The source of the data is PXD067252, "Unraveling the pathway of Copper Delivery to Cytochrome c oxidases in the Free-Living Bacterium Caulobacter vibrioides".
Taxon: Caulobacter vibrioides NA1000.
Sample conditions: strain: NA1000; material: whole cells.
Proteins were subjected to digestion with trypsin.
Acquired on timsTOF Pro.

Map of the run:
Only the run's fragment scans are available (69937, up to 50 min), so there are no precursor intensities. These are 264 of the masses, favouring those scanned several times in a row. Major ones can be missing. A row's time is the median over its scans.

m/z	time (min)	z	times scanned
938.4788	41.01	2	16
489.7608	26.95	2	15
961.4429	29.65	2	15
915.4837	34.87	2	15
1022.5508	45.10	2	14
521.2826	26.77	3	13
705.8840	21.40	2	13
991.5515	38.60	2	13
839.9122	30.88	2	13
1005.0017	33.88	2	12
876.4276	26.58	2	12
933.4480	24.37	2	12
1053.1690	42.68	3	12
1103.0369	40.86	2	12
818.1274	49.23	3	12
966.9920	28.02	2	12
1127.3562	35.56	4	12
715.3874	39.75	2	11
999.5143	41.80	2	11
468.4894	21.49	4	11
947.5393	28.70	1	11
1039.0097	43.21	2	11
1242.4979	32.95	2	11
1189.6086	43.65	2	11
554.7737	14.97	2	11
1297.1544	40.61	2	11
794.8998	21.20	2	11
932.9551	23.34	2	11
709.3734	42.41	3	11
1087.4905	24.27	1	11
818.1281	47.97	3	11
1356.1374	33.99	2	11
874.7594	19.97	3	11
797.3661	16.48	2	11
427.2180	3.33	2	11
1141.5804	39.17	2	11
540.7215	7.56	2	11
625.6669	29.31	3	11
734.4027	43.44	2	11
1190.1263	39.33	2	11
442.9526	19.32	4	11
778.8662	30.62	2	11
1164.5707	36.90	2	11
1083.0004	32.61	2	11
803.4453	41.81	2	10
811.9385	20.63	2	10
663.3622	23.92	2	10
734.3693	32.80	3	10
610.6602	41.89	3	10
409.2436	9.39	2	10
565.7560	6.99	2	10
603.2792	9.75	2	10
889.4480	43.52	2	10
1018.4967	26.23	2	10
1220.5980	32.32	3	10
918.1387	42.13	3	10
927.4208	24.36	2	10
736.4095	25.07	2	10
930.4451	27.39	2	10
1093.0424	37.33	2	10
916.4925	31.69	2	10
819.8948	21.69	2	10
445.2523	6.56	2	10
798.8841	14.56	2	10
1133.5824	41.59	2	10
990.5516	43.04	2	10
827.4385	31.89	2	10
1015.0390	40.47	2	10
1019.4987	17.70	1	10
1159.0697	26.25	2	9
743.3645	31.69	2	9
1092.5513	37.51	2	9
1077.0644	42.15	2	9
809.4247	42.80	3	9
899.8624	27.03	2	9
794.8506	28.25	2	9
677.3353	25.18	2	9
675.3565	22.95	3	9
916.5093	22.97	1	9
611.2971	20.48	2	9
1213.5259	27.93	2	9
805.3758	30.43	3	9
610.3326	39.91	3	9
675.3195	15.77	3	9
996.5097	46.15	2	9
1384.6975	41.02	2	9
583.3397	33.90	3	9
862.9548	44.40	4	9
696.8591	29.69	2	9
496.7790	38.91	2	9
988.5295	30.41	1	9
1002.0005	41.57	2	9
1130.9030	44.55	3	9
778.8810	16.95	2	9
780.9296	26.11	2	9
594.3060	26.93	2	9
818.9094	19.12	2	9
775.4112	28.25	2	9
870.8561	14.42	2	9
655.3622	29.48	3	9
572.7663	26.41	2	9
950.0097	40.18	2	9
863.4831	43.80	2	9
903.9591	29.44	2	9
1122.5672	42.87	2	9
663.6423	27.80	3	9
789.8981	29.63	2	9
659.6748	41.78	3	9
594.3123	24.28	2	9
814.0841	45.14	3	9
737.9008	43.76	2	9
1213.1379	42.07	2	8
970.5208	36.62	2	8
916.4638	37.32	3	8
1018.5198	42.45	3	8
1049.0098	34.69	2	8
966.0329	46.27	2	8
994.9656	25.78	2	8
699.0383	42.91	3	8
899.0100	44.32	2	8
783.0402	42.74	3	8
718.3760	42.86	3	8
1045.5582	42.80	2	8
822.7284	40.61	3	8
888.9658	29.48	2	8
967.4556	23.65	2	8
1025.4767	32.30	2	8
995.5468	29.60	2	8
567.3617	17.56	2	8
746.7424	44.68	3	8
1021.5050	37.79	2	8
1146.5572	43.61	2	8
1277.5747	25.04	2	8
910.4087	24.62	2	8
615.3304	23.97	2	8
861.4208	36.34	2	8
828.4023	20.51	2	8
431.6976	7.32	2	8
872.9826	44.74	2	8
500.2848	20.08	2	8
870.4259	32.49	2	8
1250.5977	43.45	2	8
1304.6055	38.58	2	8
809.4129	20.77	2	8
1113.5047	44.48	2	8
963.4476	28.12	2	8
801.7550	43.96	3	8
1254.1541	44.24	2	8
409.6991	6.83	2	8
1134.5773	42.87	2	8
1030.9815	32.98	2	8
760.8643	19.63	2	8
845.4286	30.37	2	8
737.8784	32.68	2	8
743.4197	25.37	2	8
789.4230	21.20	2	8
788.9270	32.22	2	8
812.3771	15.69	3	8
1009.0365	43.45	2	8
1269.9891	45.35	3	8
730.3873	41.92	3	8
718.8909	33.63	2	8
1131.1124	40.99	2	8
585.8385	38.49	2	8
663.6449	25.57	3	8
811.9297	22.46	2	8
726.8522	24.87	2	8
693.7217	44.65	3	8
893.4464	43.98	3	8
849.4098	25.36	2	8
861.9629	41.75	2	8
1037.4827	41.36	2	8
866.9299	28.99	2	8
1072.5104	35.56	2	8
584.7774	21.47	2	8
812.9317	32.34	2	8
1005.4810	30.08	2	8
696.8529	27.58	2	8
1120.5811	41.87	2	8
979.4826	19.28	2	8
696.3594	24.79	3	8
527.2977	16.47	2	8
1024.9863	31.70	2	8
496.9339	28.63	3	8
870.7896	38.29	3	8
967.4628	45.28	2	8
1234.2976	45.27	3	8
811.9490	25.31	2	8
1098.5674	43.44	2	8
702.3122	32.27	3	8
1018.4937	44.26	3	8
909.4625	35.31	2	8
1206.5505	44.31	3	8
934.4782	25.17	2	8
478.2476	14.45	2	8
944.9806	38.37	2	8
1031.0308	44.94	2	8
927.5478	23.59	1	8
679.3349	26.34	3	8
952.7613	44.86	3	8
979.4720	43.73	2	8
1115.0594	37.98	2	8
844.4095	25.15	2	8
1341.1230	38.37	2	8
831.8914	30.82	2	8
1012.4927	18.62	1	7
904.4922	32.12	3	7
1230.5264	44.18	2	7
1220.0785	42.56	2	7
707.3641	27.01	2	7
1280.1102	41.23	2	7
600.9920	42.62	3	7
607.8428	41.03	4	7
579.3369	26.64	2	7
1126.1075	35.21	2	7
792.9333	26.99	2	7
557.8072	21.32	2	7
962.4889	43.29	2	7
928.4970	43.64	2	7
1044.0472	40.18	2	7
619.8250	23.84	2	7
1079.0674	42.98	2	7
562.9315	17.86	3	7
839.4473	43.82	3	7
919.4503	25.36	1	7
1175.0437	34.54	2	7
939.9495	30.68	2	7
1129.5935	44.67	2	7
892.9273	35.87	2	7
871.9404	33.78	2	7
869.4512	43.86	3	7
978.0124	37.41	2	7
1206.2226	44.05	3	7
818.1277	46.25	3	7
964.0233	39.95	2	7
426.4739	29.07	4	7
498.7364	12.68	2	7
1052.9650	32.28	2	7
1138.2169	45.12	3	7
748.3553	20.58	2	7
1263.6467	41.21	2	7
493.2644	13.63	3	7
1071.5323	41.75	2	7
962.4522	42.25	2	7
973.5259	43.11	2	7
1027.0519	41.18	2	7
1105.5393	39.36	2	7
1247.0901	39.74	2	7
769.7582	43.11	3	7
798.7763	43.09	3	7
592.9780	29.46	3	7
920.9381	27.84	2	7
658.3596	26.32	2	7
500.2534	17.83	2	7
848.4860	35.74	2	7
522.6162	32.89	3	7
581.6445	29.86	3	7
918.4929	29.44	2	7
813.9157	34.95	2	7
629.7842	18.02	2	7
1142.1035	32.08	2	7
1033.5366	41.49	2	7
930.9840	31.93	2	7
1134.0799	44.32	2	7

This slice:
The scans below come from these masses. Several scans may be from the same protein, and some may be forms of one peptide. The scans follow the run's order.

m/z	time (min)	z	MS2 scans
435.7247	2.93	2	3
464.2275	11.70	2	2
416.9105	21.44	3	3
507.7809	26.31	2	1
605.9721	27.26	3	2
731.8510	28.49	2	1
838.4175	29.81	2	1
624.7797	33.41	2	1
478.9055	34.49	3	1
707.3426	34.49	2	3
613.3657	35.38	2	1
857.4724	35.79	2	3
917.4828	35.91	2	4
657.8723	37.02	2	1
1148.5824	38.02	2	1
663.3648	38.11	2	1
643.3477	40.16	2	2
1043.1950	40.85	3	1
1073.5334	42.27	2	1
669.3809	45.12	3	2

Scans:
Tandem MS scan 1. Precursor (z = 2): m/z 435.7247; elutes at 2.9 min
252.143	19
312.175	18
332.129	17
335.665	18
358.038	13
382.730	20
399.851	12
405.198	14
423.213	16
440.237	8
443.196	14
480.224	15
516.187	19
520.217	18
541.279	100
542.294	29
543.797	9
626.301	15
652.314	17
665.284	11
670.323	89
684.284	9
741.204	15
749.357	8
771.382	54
Fragment assignments:
* 312.18 = y2
* 440.24 = y3
* 541.28 = y4
* 670.32 = y5
* 335.67 = y5(2+)
* 771.38 = y6
* 423.21 = y3-NH3
* 652.31 = y5-H2O
Matches: {"VTETQHR": "99%"}
From: ORF6N domain protein (CCNA_03466, A0A0H3CDC7)

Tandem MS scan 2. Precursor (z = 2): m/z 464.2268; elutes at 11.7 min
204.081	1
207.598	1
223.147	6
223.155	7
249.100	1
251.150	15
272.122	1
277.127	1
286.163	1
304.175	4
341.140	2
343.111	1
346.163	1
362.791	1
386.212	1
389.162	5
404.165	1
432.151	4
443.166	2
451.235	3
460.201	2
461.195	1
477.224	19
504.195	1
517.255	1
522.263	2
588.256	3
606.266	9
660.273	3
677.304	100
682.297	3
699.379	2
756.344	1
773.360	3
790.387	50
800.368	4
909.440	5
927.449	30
Fragment assignments:
* 477.22 = y4
* 606.27 = y5
* 677.30 = y6
* 790.39 = y7
* 251.15 = b2
* 451.24 = b4
* 522.26 = b5
* 682.30 = b6
* 389.16 = y3-NH3
* 460.20 = y4-NH3
* 588.26 = y5-H2O
* 660.27 = y6-NH3
* 773.36 = y7-NH3
* 304.18 = b3-H2O
* 223.16 = a2
* 927.45 = parent
* 272.12 = int(AEA)
Matches: {"HLAEAC(+57.02)AR": "99%"}
From: Two-component receiver domain protein (CCNA_02659, A0A0H3C9M1)

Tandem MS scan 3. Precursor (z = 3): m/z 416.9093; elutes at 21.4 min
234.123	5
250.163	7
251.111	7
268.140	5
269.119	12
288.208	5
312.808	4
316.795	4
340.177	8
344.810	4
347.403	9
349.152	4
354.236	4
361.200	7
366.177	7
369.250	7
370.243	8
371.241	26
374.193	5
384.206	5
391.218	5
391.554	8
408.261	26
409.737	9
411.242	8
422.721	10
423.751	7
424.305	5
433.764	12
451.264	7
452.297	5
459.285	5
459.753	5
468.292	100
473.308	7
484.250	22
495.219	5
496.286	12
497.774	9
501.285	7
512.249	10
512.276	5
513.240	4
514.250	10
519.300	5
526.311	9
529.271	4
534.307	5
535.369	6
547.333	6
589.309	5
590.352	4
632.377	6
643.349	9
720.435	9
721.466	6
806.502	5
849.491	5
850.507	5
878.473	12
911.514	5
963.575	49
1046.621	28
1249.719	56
Fragment assignments:
* 371.24 = y3
* 468.29 = y4
* 369.25 = y6(2+)
* 433.76 = y7(2+)
* 963.58 = y8
* 512.25 = b4
* 391.22 = b6(2+)
* 878.47 = b7
* 451.26 = y4-NH3
* 849.49 = y7-NH3
* 268.14 = b2-H2O
* 366.18 = b3-NH3
* 495.22 = b4-NH3
* 484.25 = a4
* 411.24 = parent-NH3(3+)
* 496.29 = int(RPEL)
Matches: {"ERPELRPPVR": "99%"}
From: Toxin ParE4 (parE4, Q9A459)

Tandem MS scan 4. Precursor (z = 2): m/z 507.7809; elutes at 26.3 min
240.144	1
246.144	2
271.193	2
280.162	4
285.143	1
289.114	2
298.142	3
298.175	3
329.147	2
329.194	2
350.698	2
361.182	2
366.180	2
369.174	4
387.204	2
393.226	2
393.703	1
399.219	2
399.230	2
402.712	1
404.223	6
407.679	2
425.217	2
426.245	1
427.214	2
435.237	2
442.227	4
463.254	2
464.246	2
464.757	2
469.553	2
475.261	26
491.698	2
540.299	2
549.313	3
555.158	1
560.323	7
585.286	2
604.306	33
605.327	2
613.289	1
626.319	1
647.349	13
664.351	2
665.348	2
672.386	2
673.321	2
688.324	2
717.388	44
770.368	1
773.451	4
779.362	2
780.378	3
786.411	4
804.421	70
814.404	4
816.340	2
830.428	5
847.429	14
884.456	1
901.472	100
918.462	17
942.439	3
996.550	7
Fragment assignments:
* 404.22 = y3
* 475.26 = y4
* 604.31 = y5
* 717.39 = y6
* 804.42 = y7
* 402.71 = y7(2+)
* 901.47 = y8
* 298.18 = b3
* 540.30 = b5
* 387.20 = y3-NH3
* 786.41 = y7-H2O
* 393.70 = y7-H2O(2+)
* 884.46 = y8-NH3
* 442.23 = y8-H2O(2+)
* 280.16 = b3-H2O
* 329.15 = int(EAQ)
Matches: {"LPSLEAQTR": "99%"}
From: ORF6N domain protein (CCNA_03466, A0A0H3CDC7)

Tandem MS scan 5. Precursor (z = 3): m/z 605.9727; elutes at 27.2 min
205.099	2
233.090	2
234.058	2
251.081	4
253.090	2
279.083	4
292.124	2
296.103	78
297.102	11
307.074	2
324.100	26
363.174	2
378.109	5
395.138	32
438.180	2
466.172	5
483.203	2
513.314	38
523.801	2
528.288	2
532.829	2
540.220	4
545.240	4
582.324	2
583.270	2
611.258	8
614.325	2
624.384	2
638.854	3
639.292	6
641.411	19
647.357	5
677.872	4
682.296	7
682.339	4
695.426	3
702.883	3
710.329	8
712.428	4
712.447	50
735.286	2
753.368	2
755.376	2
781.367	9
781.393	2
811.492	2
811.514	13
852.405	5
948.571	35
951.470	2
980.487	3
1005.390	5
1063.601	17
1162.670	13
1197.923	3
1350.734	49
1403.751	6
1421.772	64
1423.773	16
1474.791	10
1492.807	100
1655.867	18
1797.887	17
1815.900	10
Fragment assignments:
* 513.31 = y4
* 641.41 = y5
* 712.45 = y6
* 811.51 = y7
* 948.57 = y8
* 1063.60 = y9
* 1162.67 = y10
* 647.36 = y11(2+)
* 1350.73 = y12
* 1421.77 = y13
* 1492.81 = y14
* 1655.87 = y15
* 324.10 = b2
* 395.14 = b3
* 466.17 = b4
* 1005.39 = b9
* 624.38 = y5-NH3
* 695.43 = y6-NH3
* 1403.75 = y13-H2O
* 1474.79 = y14-H2O
* 296.10 = a2
* 438.18 = a4
* 1815.90 = parent
* 483.20 = int(MVDH)
Matches: {"C(+57.02)YAAGMVDHVAKPIQR": "99%"}
From: histidine kinase (CCNA_02715, A0A0H3CBC1)

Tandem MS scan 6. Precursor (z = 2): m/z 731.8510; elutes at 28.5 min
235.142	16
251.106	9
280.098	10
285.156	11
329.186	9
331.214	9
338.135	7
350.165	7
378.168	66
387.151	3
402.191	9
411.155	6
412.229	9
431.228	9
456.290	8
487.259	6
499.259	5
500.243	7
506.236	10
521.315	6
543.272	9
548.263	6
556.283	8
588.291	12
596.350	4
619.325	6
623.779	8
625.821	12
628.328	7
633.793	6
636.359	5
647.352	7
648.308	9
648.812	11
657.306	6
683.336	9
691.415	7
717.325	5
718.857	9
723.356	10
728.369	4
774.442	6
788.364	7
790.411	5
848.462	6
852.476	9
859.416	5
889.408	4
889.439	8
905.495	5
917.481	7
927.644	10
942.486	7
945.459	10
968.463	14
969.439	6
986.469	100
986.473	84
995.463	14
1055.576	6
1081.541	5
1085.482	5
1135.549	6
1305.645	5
Fragment assignments:
* 588.29 = y4
* 717.33 = y5
* 788.36 = y6
* 889.41 = y7
* 986.47 = y8
* 543.27 = y9(2+)
* 378.17 = b3
* 968.46 = y8-H2O
* 969.44 = y8-NH3
* 556.28 = b5-H2O
* 728.37 = b7-H2O
* 350.17 = a3
Matches: {"VDYVPTAEHFER": "99%"}
From: TetR-family transcriptional regulator (CCNA_03217, A0A0H3CBR6)

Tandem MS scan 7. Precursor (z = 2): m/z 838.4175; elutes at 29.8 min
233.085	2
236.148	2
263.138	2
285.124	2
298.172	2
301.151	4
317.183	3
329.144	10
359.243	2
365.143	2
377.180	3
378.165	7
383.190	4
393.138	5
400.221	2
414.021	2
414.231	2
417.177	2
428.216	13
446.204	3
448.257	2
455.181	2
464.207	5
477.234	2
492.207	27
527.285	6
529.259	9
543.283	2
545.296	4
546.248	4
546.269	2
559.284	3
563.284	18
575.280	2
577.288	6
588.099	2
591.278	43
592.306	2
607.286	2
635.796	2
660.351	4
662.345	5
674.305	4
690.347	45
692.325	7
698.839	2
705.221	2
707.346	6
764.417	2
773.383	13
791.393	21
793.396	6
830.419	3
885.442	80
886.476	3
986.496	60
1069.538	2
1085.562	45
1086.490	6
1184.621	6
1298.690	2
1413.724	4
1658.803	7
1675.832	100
Fragment assignments: nothing assigned
Matches: not identified

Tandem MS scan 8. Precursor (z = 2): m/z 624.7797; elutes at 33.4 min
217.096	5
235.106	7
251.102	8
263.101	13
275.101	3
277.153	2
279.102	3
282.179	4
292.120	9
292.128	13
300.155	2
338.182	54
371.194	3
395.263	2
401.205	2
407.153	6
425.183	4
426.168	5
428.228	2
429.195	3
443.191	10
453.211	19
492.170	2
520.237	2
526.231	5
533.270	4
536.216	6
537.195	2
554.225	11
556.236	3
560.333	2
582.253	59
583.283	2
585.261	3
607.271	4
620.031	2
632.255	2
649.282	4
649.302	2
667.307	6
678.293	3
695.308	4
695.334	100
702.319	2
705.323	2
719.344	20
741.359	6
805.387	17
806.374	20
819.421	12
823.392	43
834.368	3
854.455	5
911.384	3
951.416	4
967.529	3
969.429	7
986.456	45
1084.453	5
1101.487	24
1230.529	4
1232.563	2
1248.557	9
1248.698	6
Fragment assignments: nothing assigned
Matches: unidentified

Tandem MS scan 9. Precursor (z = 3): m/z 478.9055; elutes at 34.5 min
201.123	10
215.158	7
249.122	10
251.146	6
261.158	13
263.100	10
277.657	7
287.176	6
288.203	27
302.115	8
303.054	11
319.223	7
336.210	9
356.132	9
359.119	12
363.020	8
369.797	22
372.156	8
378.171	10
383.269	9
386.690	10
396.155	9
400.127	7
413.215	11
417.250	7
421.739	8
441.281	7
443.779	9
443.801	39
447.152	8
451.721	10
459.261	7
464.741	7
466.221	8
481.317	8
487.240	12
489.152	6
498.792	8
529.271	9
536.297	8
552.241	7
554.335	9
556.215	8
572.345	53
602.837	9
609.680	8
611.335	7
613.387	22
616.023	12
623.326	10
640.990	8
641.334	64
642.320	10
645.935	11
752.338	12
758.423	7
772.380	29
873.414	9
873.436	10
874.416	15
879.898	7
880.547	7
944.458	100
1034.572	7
Fragment assignments:
* 288.20 = y2
* 417.25 = y3
* 277.66 = y4(2+)
* 641.33 = y5
* 772.38 = y6
* 386.69 = y6(2+)
* 873.44 = y7
* 944.46 = y8
* 529.27 = y9(2+)
* 378.17 = b3
* 536.30 = y4-H2O
* 623.33 = y5-H2O
Matches: {"TEFLATMSHEIR": "99%"}
From: histidine kinase (CCNA_02715, A0A0H3CBC1)

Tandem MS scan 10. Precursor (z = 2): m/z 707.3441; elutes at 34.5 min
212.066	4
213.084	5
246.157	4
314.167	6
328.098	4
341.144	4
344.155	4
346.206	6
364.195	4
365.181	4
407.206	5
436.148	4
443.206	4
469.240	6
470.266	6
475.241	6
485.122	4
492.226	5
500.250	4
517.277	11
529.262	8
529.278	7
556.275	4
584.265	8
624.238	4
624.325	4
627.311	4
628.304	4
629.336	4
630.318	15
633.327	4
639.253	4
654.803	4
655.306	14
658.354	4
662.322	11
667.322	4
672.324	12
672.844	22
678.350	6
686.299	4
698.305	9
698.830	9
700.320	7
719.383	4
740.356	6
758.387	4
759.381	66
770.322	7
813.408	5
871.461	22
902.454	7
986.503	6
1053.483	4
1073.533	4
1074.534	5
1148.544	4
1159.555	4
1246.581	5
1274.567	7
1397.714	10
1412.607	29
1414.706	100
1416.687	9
Fragment assignments:
* 246.16 = y2
* 492.23 = y4
* 662.32 = y6
* 759.38 = y7
* 986.50 = y9
* 1073.53 = y10
* 341.14 = b4
* 655.31 = b7
* 1053.48 = b11
* 344.16 = y3-NH3
* 627.31 = a7
* 698.83 = parent-NH3(2+)
* 584.27 = int(PDGSNL)
Matches: {"APDGSNLPGLMDAR": "99%"}
From: ORF6N domain protein (CCNA_03466, A0A0H3CDC7)

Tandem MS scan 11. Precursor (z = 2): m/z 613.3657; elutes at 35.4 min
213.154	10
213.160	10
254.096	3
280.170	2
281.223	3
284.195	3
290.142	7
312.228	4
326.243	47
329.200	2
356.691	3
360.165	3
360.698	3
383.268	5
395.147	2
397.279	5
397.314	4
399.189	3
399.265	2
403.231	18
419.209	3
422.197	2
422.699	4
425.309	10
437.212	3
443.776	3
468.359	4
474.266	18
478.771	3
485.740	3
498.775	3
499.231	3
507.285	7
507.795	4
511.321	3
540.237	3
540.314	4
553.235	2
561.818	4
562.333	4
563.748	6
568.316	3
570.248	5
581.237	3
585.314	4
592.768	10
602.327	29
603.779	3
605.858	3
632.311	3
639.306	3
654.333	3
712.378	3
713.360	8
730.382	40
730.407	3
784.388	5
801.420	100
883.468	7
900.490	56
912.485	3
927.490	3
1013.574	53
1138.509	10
Fragment assignments:
* 290.14 = y2
* 403.23 = y3
* 474.27 = y4
* 602.33 = y5
* 730.38 = y6
* 801.42 = y7
* 900.49 = y8
* 1013.57 = y9
* 507.29 = y9(2+)
* 213.16 = b2
* 326.24 = b3
* 425.31 = b4
* 712.38 = y6-H2O
* 713.36 = y6-NH3
* 356.69 = y6-H2O(2+)
* 784.39 = y7-NH3
* 883.47 = y8-NH3
* 498.78 = y9-NH3(2+)
* 397.31 = a4
* 284.20 = int(LVA)
* 312.23 = int(VLV)
* 383.27 = int(VLVA)
Matches: {"LVLVAQQALDR": "99%"}
From: ORF6N domain protein (CCNA_03466, A0A0H3CDC7)

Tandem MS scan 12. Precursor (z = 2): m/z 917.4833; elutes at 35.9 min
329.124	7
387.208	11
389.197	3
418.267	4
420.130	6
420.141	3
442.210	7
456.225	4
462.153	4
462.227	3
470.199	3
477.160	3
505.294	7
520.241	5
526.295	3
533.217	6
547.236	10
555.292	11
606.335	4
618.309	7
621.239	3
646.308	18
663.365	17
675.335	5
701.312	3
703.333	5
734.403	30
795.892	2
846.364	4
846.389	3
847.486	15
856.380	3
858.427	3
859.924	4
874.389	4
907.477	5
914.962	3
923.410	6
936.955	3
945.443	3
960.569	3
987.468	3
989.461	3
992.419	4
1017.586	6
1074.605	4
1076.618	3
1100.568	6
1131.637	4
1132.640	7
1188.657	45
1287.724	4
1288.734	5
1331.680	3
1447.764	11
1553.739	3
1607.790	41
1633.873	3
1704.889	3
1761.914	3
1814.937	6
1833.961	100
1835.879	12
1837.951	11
Fragment assignments:
* 418.27 = y4
* 505.29 = y5
* 606.34 = y6
* 663.37 = y7
* 734.40 = y8
* 847.49 = y9
* 960.57 = y10
* 1017.59 = y11
* 1074.61 = y12
* 1131.64 = y13
* 1188.66 = y14
* 1287.72 = y15
* 1447.76 = y16
* 1607.79 = y17
* 387.21 = b3
* 547.24 = b4
* 646.31 = b5
* 703.33 = b6
* 874.39 = b9
* 987.47 = b10
* 1100.57 = b11
* 795.89 = y17-NH3(2+)
* 856.38 = b9-H2O
* 618.31 = a5
* 675.34 = a6
* 846.39 = a9
* 1833.96 = parent
* 477.16 = int(C(+57.02)C(+57.02)VG)
* 533.22 = int(IC(+57.02)C(+57.02)V)
* 1288.73 = y15 iso1
Matches: {"LIC(+57.02)C(+57.02)VGGGGLIAGTSTAVK": "99%"}
From: Threo-3-hydroxyaspartate ammonia-lyase (CCNA_03203, A0A0H3CCI7)

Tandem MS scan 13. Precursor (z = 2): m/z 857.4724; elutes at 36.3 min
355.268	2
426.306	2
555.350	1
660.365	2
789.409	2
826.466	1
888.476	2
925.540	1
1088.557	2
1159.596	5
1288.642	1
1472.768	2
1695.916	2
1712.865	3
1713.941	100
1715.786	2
Fragment assignments:
* 660.37 = y6
* 789.41 = y7
* 888.48 = y8
* 1088.56 = y10
* 1159.60 = y11
* 1288.64 = y12
* 1472.77 = y14
* 355.27 = b3
* 426.31 = b4
* 555.35 = b5
* 826.47 = b8
* 925.54 = b9
* 1713.94 = parent
Matches: {"KLLAEAEAVEAETALR": "99%"}
From: ORF6N domain protein (CCNA_03466, A0A0H3CDC7)

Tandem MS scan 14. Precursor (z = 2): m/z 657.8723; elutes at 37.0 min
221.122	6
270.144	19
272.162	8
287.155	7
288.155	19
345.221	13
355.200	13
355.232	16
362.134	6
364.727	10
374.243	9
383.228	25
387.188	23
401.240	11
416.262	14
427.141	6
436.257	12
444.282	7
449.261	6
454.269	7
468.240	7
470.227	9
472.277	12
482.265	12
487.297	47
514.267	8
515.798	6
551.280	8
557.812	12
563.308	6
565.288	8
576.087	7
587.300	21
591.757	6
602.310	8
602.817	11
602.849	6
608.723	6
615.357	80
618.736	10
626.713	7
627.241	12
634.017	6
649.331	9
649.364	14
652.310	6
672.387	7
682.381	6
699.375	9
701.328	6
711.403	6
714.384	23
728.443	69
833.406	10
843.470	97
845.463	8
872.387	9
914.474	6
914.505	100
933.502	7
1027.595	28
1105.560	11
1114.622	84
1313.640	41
Fragment assignments:
* 345.22 = y3
* 416.26 = y4
* 487.30 = y5
* 615.36 = y6
* 728.44 = y7
* 364.73 = y7(2+)
* 843.47 = y8
* 914.51 = y9
* 1027.60 = y10
* 1114.62 = y11
* 557.81 = y11(2+)
* 288.16 = b3
* 401.24 = b4
* 472.28 = b5
* 587.30 = b6
* 270.14 = b3-H2O
* 383.23 = b4-H2O
* 454.27 = b5-H2O
* 682.38 = b7-H2O
* 444.28 = a5
* 649.36 = parent-NH3(2+)
* 272.16 = int(SLA)
* 387.19 = int(SLAD)
Matches: {"TVSLADIQAAAVR": "99%"}
From: Threo-3-hydroxyaspartate ammonia-lyase (CCNA_03203, A0A0H3CCI7)

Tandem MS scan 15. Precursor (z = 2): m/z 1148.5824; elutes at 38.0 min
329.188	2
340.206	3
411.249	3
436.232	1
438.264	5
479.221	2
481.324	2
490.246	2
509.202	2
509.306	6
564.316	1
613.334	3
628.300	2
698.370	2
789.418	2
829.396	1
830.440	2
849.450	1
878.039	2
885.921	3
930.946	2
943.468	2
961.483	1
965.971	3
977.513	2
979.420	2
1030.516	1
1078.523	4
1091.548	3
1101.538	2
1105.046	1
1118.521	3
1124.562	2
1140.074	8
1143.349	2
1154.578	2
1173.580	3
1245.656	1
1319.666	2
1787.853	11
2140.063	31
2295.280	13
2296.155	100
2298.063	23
Fragment assignments:
* 329.19 = y3
* 943.47 = y9
* 1030.52 = y10
* 1101.54 = y11
* 1319.67 = y13
* 1787.85 = y18
* 2140.06 = y22
* 438.26 = b5
* 509.31 = b6
* 849.45 = b9
* 977.51 = b11
* 1124.56 = b12
* 1154.58 = y12-H2O
* 885.92 = y18-NH3(2+)
* 1140.07 = parent-NH3(2+)
* 2296.16 = parent
* 564.32 = int(PLAAPN)
Matches: {"GVPLAAPNEGAFAASNGC(+57.02)VAIGPR": "90%"}
From: Photosystem II stability/assembly factor-like protein (CCNA_00534, A0A0H3C720)

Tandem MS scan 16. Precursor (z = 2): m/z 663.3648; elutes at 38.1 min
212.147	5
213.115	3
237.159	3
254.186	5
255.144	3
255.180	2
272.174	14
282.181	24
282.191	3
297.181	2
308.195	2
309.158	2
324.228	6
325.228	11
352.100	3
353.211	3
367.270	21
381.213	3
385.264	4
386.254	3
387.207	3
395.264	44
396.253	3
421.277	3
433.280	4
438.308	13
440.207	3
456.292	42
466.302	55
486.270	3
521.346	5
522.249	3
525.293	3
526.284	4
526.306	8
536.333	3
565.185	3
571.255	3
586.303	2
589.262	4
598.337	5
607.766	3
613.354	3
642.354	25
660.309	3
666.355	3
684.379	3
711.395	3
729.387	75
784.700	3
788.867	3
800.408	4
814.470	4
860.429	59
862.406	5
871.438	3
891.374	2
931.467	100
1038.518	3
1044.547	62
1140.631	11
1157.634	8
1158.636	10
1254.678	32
Fragment assignments:
* 272.17 = y2
* 456.29 = y4
* 642.35 = y6
* 729.39 = y7
* 860.43 = y8
* 931.47 = y9
* 1044.55 = y10
* 1157.63 = y11
* 1254.68 = y12
* 282.18 = b3
* 395.26 = b4
* 466.30 = b5
* 684.38 = b7
* 255.14 = y2-NH3
* 666.36 = b7-H2O
* 254.19 = a3
* 367.27 = a4
* 438.31 = a5
* 324.23 = int(PII)
* 526.31 = int(PIIAM)
* 1158.64 = y11 iso1
Matches: {"APIIAMSADALPR": "99%"}
From: histidine kinase (CCNA_02715, A0A0H3CBC1)

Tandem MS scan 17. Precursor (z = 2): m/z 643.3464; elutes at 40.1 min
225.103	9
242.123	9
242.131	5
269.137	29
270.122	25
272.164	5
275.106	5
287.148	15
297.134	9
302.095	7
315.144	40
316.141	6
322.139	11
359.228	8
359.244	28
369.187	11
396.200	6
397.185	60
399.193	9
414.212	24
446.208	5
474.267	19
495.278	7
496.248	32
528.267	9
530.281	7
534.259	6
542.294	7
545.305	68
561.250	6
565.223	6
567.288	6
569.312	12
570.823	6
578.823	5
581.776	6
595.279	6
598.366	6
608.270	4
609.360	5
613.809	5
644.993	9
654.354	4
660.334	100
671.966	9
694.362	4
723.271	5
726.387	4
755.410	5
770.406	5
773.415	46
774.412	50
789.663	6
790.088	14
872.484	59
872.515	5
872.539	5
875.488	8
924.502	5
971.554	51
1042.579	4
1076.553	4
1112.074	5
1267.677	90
Fragment assignments:
* 359.24 = y3
* 474.27 = y4
* 545.31 = y5
* 660.33 = y6
* 773.42 = y7
* 872.48 = y8
* 971.55 = y9
* 315.14 = b2
* 414.21 = b3
* 755.41 = y7-H2O
* 297.13 = b2-H2O
* 396.20 = b3-H2O
* 397.19 = b3-NH3
* 287.15 = a2
Matches: {"QWVVLDADLAR": "99%"}
From: ORF6N domain protein (CCNA_03466, A0A0H3CDC7)

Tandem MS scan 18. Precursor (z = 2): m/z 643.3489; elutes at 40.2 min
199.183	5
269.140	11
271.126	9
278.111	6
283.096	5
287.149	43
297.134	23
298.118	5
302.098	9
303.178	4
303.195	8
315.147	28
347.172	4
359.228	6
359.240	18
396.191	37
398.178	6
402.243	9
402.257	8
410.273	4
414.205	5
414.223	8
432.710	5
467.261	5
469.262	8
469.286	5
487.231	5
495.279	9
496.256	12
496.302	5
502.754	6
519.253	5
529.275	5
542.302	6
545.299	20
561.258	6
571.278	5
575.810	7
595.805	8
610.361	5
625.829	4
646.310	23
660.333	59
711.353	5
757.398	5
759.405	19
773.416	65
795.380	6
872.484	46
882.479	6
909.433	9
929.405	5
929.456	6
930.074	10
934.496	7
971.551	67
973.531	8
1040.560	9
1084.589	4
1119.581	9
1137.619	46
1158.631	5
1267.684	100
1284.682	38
The same precursor as scan 17 and at about the same time. Recurring here: that scan's b2, y3, y5, y6, y7, y8 and y9.
Fragment assignments:
* 359.24 = y3
* 545.30 = y5
* 660.33 = y6
* 773.42 = y7
* 872.48 = y8
* 971.55 = y9
* 315.15 = b2
* 297.13 = b2-H2O
* 298.12 = b2-NH3
* 495.28 = b4-H2O
* 496.26 = b4-NH3
* 909.43 = b8-H2O
* 287.15 = a2
* 302.10 = int(DAD)
Matches: {"QWVVLDADLAR": "99%"}
From: ORF6N domain protein (CCNA_03466, A0A0H3CDC7)

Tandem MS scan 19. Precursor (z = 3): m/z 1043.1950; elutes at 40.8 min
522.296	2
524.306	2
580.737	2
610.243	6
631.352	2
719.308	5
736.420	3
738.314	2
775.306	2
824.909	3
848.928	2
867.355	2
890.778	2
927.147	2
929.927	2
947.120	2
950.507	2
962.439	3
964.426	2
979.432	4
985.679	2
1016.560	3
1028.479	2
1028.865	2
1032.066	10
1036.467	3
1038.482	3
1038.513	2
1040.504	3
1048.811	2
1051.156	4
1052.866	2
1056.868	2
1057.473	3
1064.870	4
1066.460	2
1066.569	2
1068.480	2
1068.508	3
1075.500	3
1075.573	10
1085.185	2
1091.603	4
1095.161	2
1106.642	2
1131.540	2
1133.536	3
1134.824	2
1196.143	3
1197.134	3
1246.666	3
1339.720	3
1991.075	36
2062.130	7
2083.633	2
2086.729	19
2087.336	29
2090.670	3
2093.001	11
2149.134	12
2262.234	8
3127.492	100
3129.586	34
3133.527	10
Fragment assignments:
* 736.42 = y8
* 1991.08 = y21
* 2062.13 = y22
* 2149.13 = y23
* 2262.23 = y24
* 1196.14 = y25(2+)
* 979.43 = b8
* 1066.46 = b9
* 1066.57 = y23-NH3(2+)
* 719.31 = b6-H2O
Matches: {"GSC(+57.02)FWVELSAPVAEPAPAPEPAKPPAPGAAR": "60%"}
From: histidine kinase (CCNA_02715, A0A0H3CBC1), if the peptide is right

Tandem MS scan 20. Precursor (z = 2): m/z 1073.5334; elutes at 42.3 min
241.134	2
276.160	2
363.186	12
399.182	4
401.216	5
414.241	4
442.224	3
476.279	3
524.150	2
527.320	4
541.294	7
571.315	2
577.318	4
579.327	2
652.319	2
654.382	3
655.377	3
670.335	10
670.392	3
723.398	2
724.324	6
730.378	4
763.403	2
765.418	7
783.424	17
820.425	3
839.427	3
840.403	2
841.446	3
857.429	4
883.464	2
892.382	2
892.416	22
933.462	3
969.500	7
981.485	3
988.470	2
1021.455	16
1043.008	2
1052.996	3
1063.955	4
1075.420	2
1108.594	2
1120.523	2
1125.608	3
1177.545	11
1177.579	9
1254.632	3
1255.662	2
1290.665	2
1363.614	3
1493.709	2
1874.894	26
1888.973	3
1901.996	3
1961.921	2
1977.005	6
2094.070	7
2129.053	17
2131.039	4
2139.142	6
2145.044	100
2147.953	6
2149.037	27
Fragment assignments:
* 724.32 = y6
* 892.42 = y8
* 1021.46 = y9
* 1120.52 = y10
* 1177.55 = y11
* 1363.61 = y12
* 1874.89 = y17
* 1961.92 = y18
* 541.29 = b6
* 670.34 = b7
* 783.42 = b8
* 969.50 = b9
* 1254.63 = b12
* 765.42 = b8-H2O
Matches: {"ALSPATEIWGVEPAGFDETR": "90%"}
From: Threo-3-hydroxyaspartate ammonia-lyase (CCNA_03203, A0A0H3CCI7)
Probable co-eluting peptide: VASVGLDSQIELNGWTISEK [z=2] - y3 363.19, b6 527.32, y5 577.32, b9 857.43

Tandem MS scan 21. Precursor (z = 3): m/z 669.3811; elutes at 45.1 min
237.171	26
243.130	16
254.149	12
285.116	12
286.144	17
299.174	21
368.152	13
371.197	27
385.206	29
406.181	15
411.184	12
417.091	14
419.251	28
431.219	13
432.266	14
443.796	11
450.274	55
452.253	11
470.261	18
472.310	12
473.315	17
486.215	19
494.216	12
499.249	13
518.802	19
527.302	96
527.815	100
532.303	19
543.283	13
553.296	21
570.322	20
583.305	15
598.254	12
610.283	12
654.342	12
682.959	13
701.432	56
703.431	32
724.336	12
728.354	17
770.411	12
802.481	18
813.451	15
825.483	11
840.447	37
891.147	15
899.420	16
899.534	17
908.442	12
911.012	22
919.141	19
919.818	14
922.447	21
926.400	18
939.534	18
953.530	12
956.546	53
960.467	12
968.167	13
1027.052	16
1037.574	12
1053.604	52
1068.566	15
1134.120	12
Fragment assignments:
* 701.43 = y7
* 802.48 = y8
* 899.53 = y9
* 450.27 = y9(2+)
* 956.55 = y10
* 1053.60 = y11
* 527.30 = y11(2+)
* 825.48 = y16(2+)
* 840.45 = b8
* 953.53 = b9
* 939.53 = y10-NH3
* 470.26 = y10-NH3(2+)
* 518.80 = y11-NH3(2+)
* 299.17 = int(GQI)
* 499.25 = int(PTSAAA)
Matches: {"VEAGQIELLPGPTSAAALLR": "90%"}
From: histidine kinase (CCNA_02715, A0A0H3CBC1)

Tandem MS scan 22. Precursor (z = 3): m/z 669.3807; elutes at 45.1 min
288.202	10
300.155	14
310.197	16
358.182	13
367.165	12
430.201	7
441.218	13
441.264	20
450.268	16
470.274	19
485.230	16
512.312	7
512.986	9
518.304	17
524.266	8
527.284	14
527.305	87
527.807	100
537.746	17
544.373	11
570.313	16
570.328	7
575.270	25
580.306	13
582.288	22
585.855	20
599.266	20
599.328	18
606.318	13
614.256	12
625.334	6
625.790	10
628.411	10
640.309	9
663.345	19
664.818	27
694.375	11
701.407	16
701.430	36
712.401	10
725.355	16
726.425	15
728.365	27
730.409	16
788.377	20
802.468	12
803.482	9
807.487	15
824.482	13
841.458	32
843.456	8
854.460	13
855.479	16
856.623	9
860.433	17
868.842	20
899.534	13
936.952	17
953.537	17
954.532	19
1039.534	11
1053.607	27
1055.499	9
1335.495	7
The same precursor as scan 21 and at about the same time. Recurring here: that scan's b9, y7, y8, y9, y9(2+), y11 and y11(2+).
Fragment assignments:
* 288.20 = y2
* 701.43 = y7
* 802.47 = y8
* 899.53 = y9
* 450.27 = y9(2+)
* 1053.61 = y11
* 527.31 = y11(2+)
* 300.16 = b3
* 485.23 = b5
* 953.54 = b9
* 441.26 = y9-H2O(2+)
* 518.30 = y11-H2O(2+)
* 580.31 = b6-H2O
* 527.81 = y11(2+) iso1
Matches: {"VEAGQIELLPGPTSAAALLR": "90%"}
From: histidine kinase (CCNA_02715, A0A0H3CBC1)

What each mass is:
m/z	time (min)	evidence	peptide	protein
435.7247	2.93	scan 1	VTETQHR	ORF6N domain protein (A0A0H3CDC7)
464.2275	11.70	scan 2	HLAEAC(+57.02)AR	Two-component receiver domain protein (A0A0H3C9M1)
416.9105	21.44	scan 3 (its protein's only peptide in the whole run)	ERPELRPPVR	parE4 (rests on one peptide)
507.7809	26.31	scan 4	LPSLEAQTR	ORF6N domain protein (A0A0H3CDC7)
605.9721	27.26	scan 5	C(+57.02)YAAGMVDHVAKPIQR	histidine kinase (A0A0H3CBC1)
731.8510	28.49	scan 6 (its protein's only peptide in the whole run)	VDYVPTAEHFER	TetR-family transcriptional regulator (A0A0H3CBR6) (rests on one peptide)
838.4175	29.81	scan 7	no label	-
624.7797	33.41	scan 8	no label	-
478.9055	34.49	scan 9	TEFLATMSHEIR	histidine kinase (A0A0H3CBC1)
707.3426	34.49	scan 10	APDGSNLPGLMDAR	ORF6N domain protein (A0A0H3CDC7)
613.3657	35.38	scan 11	LVLVAQQALDR	ORF6N domain protein (A0A0H3CDC7)
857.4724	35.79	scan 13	KLLAEAEAVEAETALR	ORF6N domain protein (A0A0H3CDC7)
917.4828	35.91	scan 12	LIC(+57.02)C(+57.02)VGGGGLIAGTSTAVK	Threo-3-hydroxyaspartate ammonia-lyase (A0A0H3CCI7)
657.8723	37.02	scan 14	TVSLADIQAAAVR	Threo-3-hydroxyaspartate ammonia-lyase (A0A0H3CCI7)
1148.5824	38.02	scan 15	GVPLAAPNEGAFAASNGC(+57.02)VAIGPR	Photosystem II stability/assembly factor-like protein (A0A0H3C720)
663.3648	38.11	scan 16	APIIAMSADALPR	histidine kinase (A0A0H3CBC1)
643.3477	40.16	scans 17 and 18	QWVVLDADLAR	ORF6N domain protein (A0A0H3CDC7)
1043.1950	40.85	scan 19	GSC(+57.02)FWVELSAPVAEPAPAPEPAKPPAPGAAR (uncertain)	histidine kinase (A0A0H3CBC1), if the peptide is right
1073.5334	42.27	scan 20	ALSPATEIWGVEPAGFDETR	Threo-3-hydroxyaspartate ammonia-lyase (A0A0H3CCI7)
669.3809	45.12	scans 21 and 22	VEAGQIELLPGPTSAAALLR	histidine kinase (A0A0H3CBC1)

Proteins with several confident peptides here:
- Scans 1, 4, 10, 11, 13, 17 and 18: 6 peptides of ORF6N domain protein (CCNA_03466, A0A0H3CDC7). These scans cover residues 22-32, 123-136, 138-146, 208-230 and 241-251 of its 267 residues.
- Scans 5, 9, 16, 21 and 22: 4 peptides of histidine kinase (CCNA_02715, A0A0H3CBC1). These scans cover residues 321-332, 382-401, 640-652 and 657-672 of its 693 residues. Scan 19 may belong here too.
- Scans 12, 14 and 20: 3 peptides of Threo-3-hydroxyaspartate ammonia-lyase (CCNA_03203, A0A0H3CCI7). These scans cover residues 2-14 and 177-215 of its 325 residues.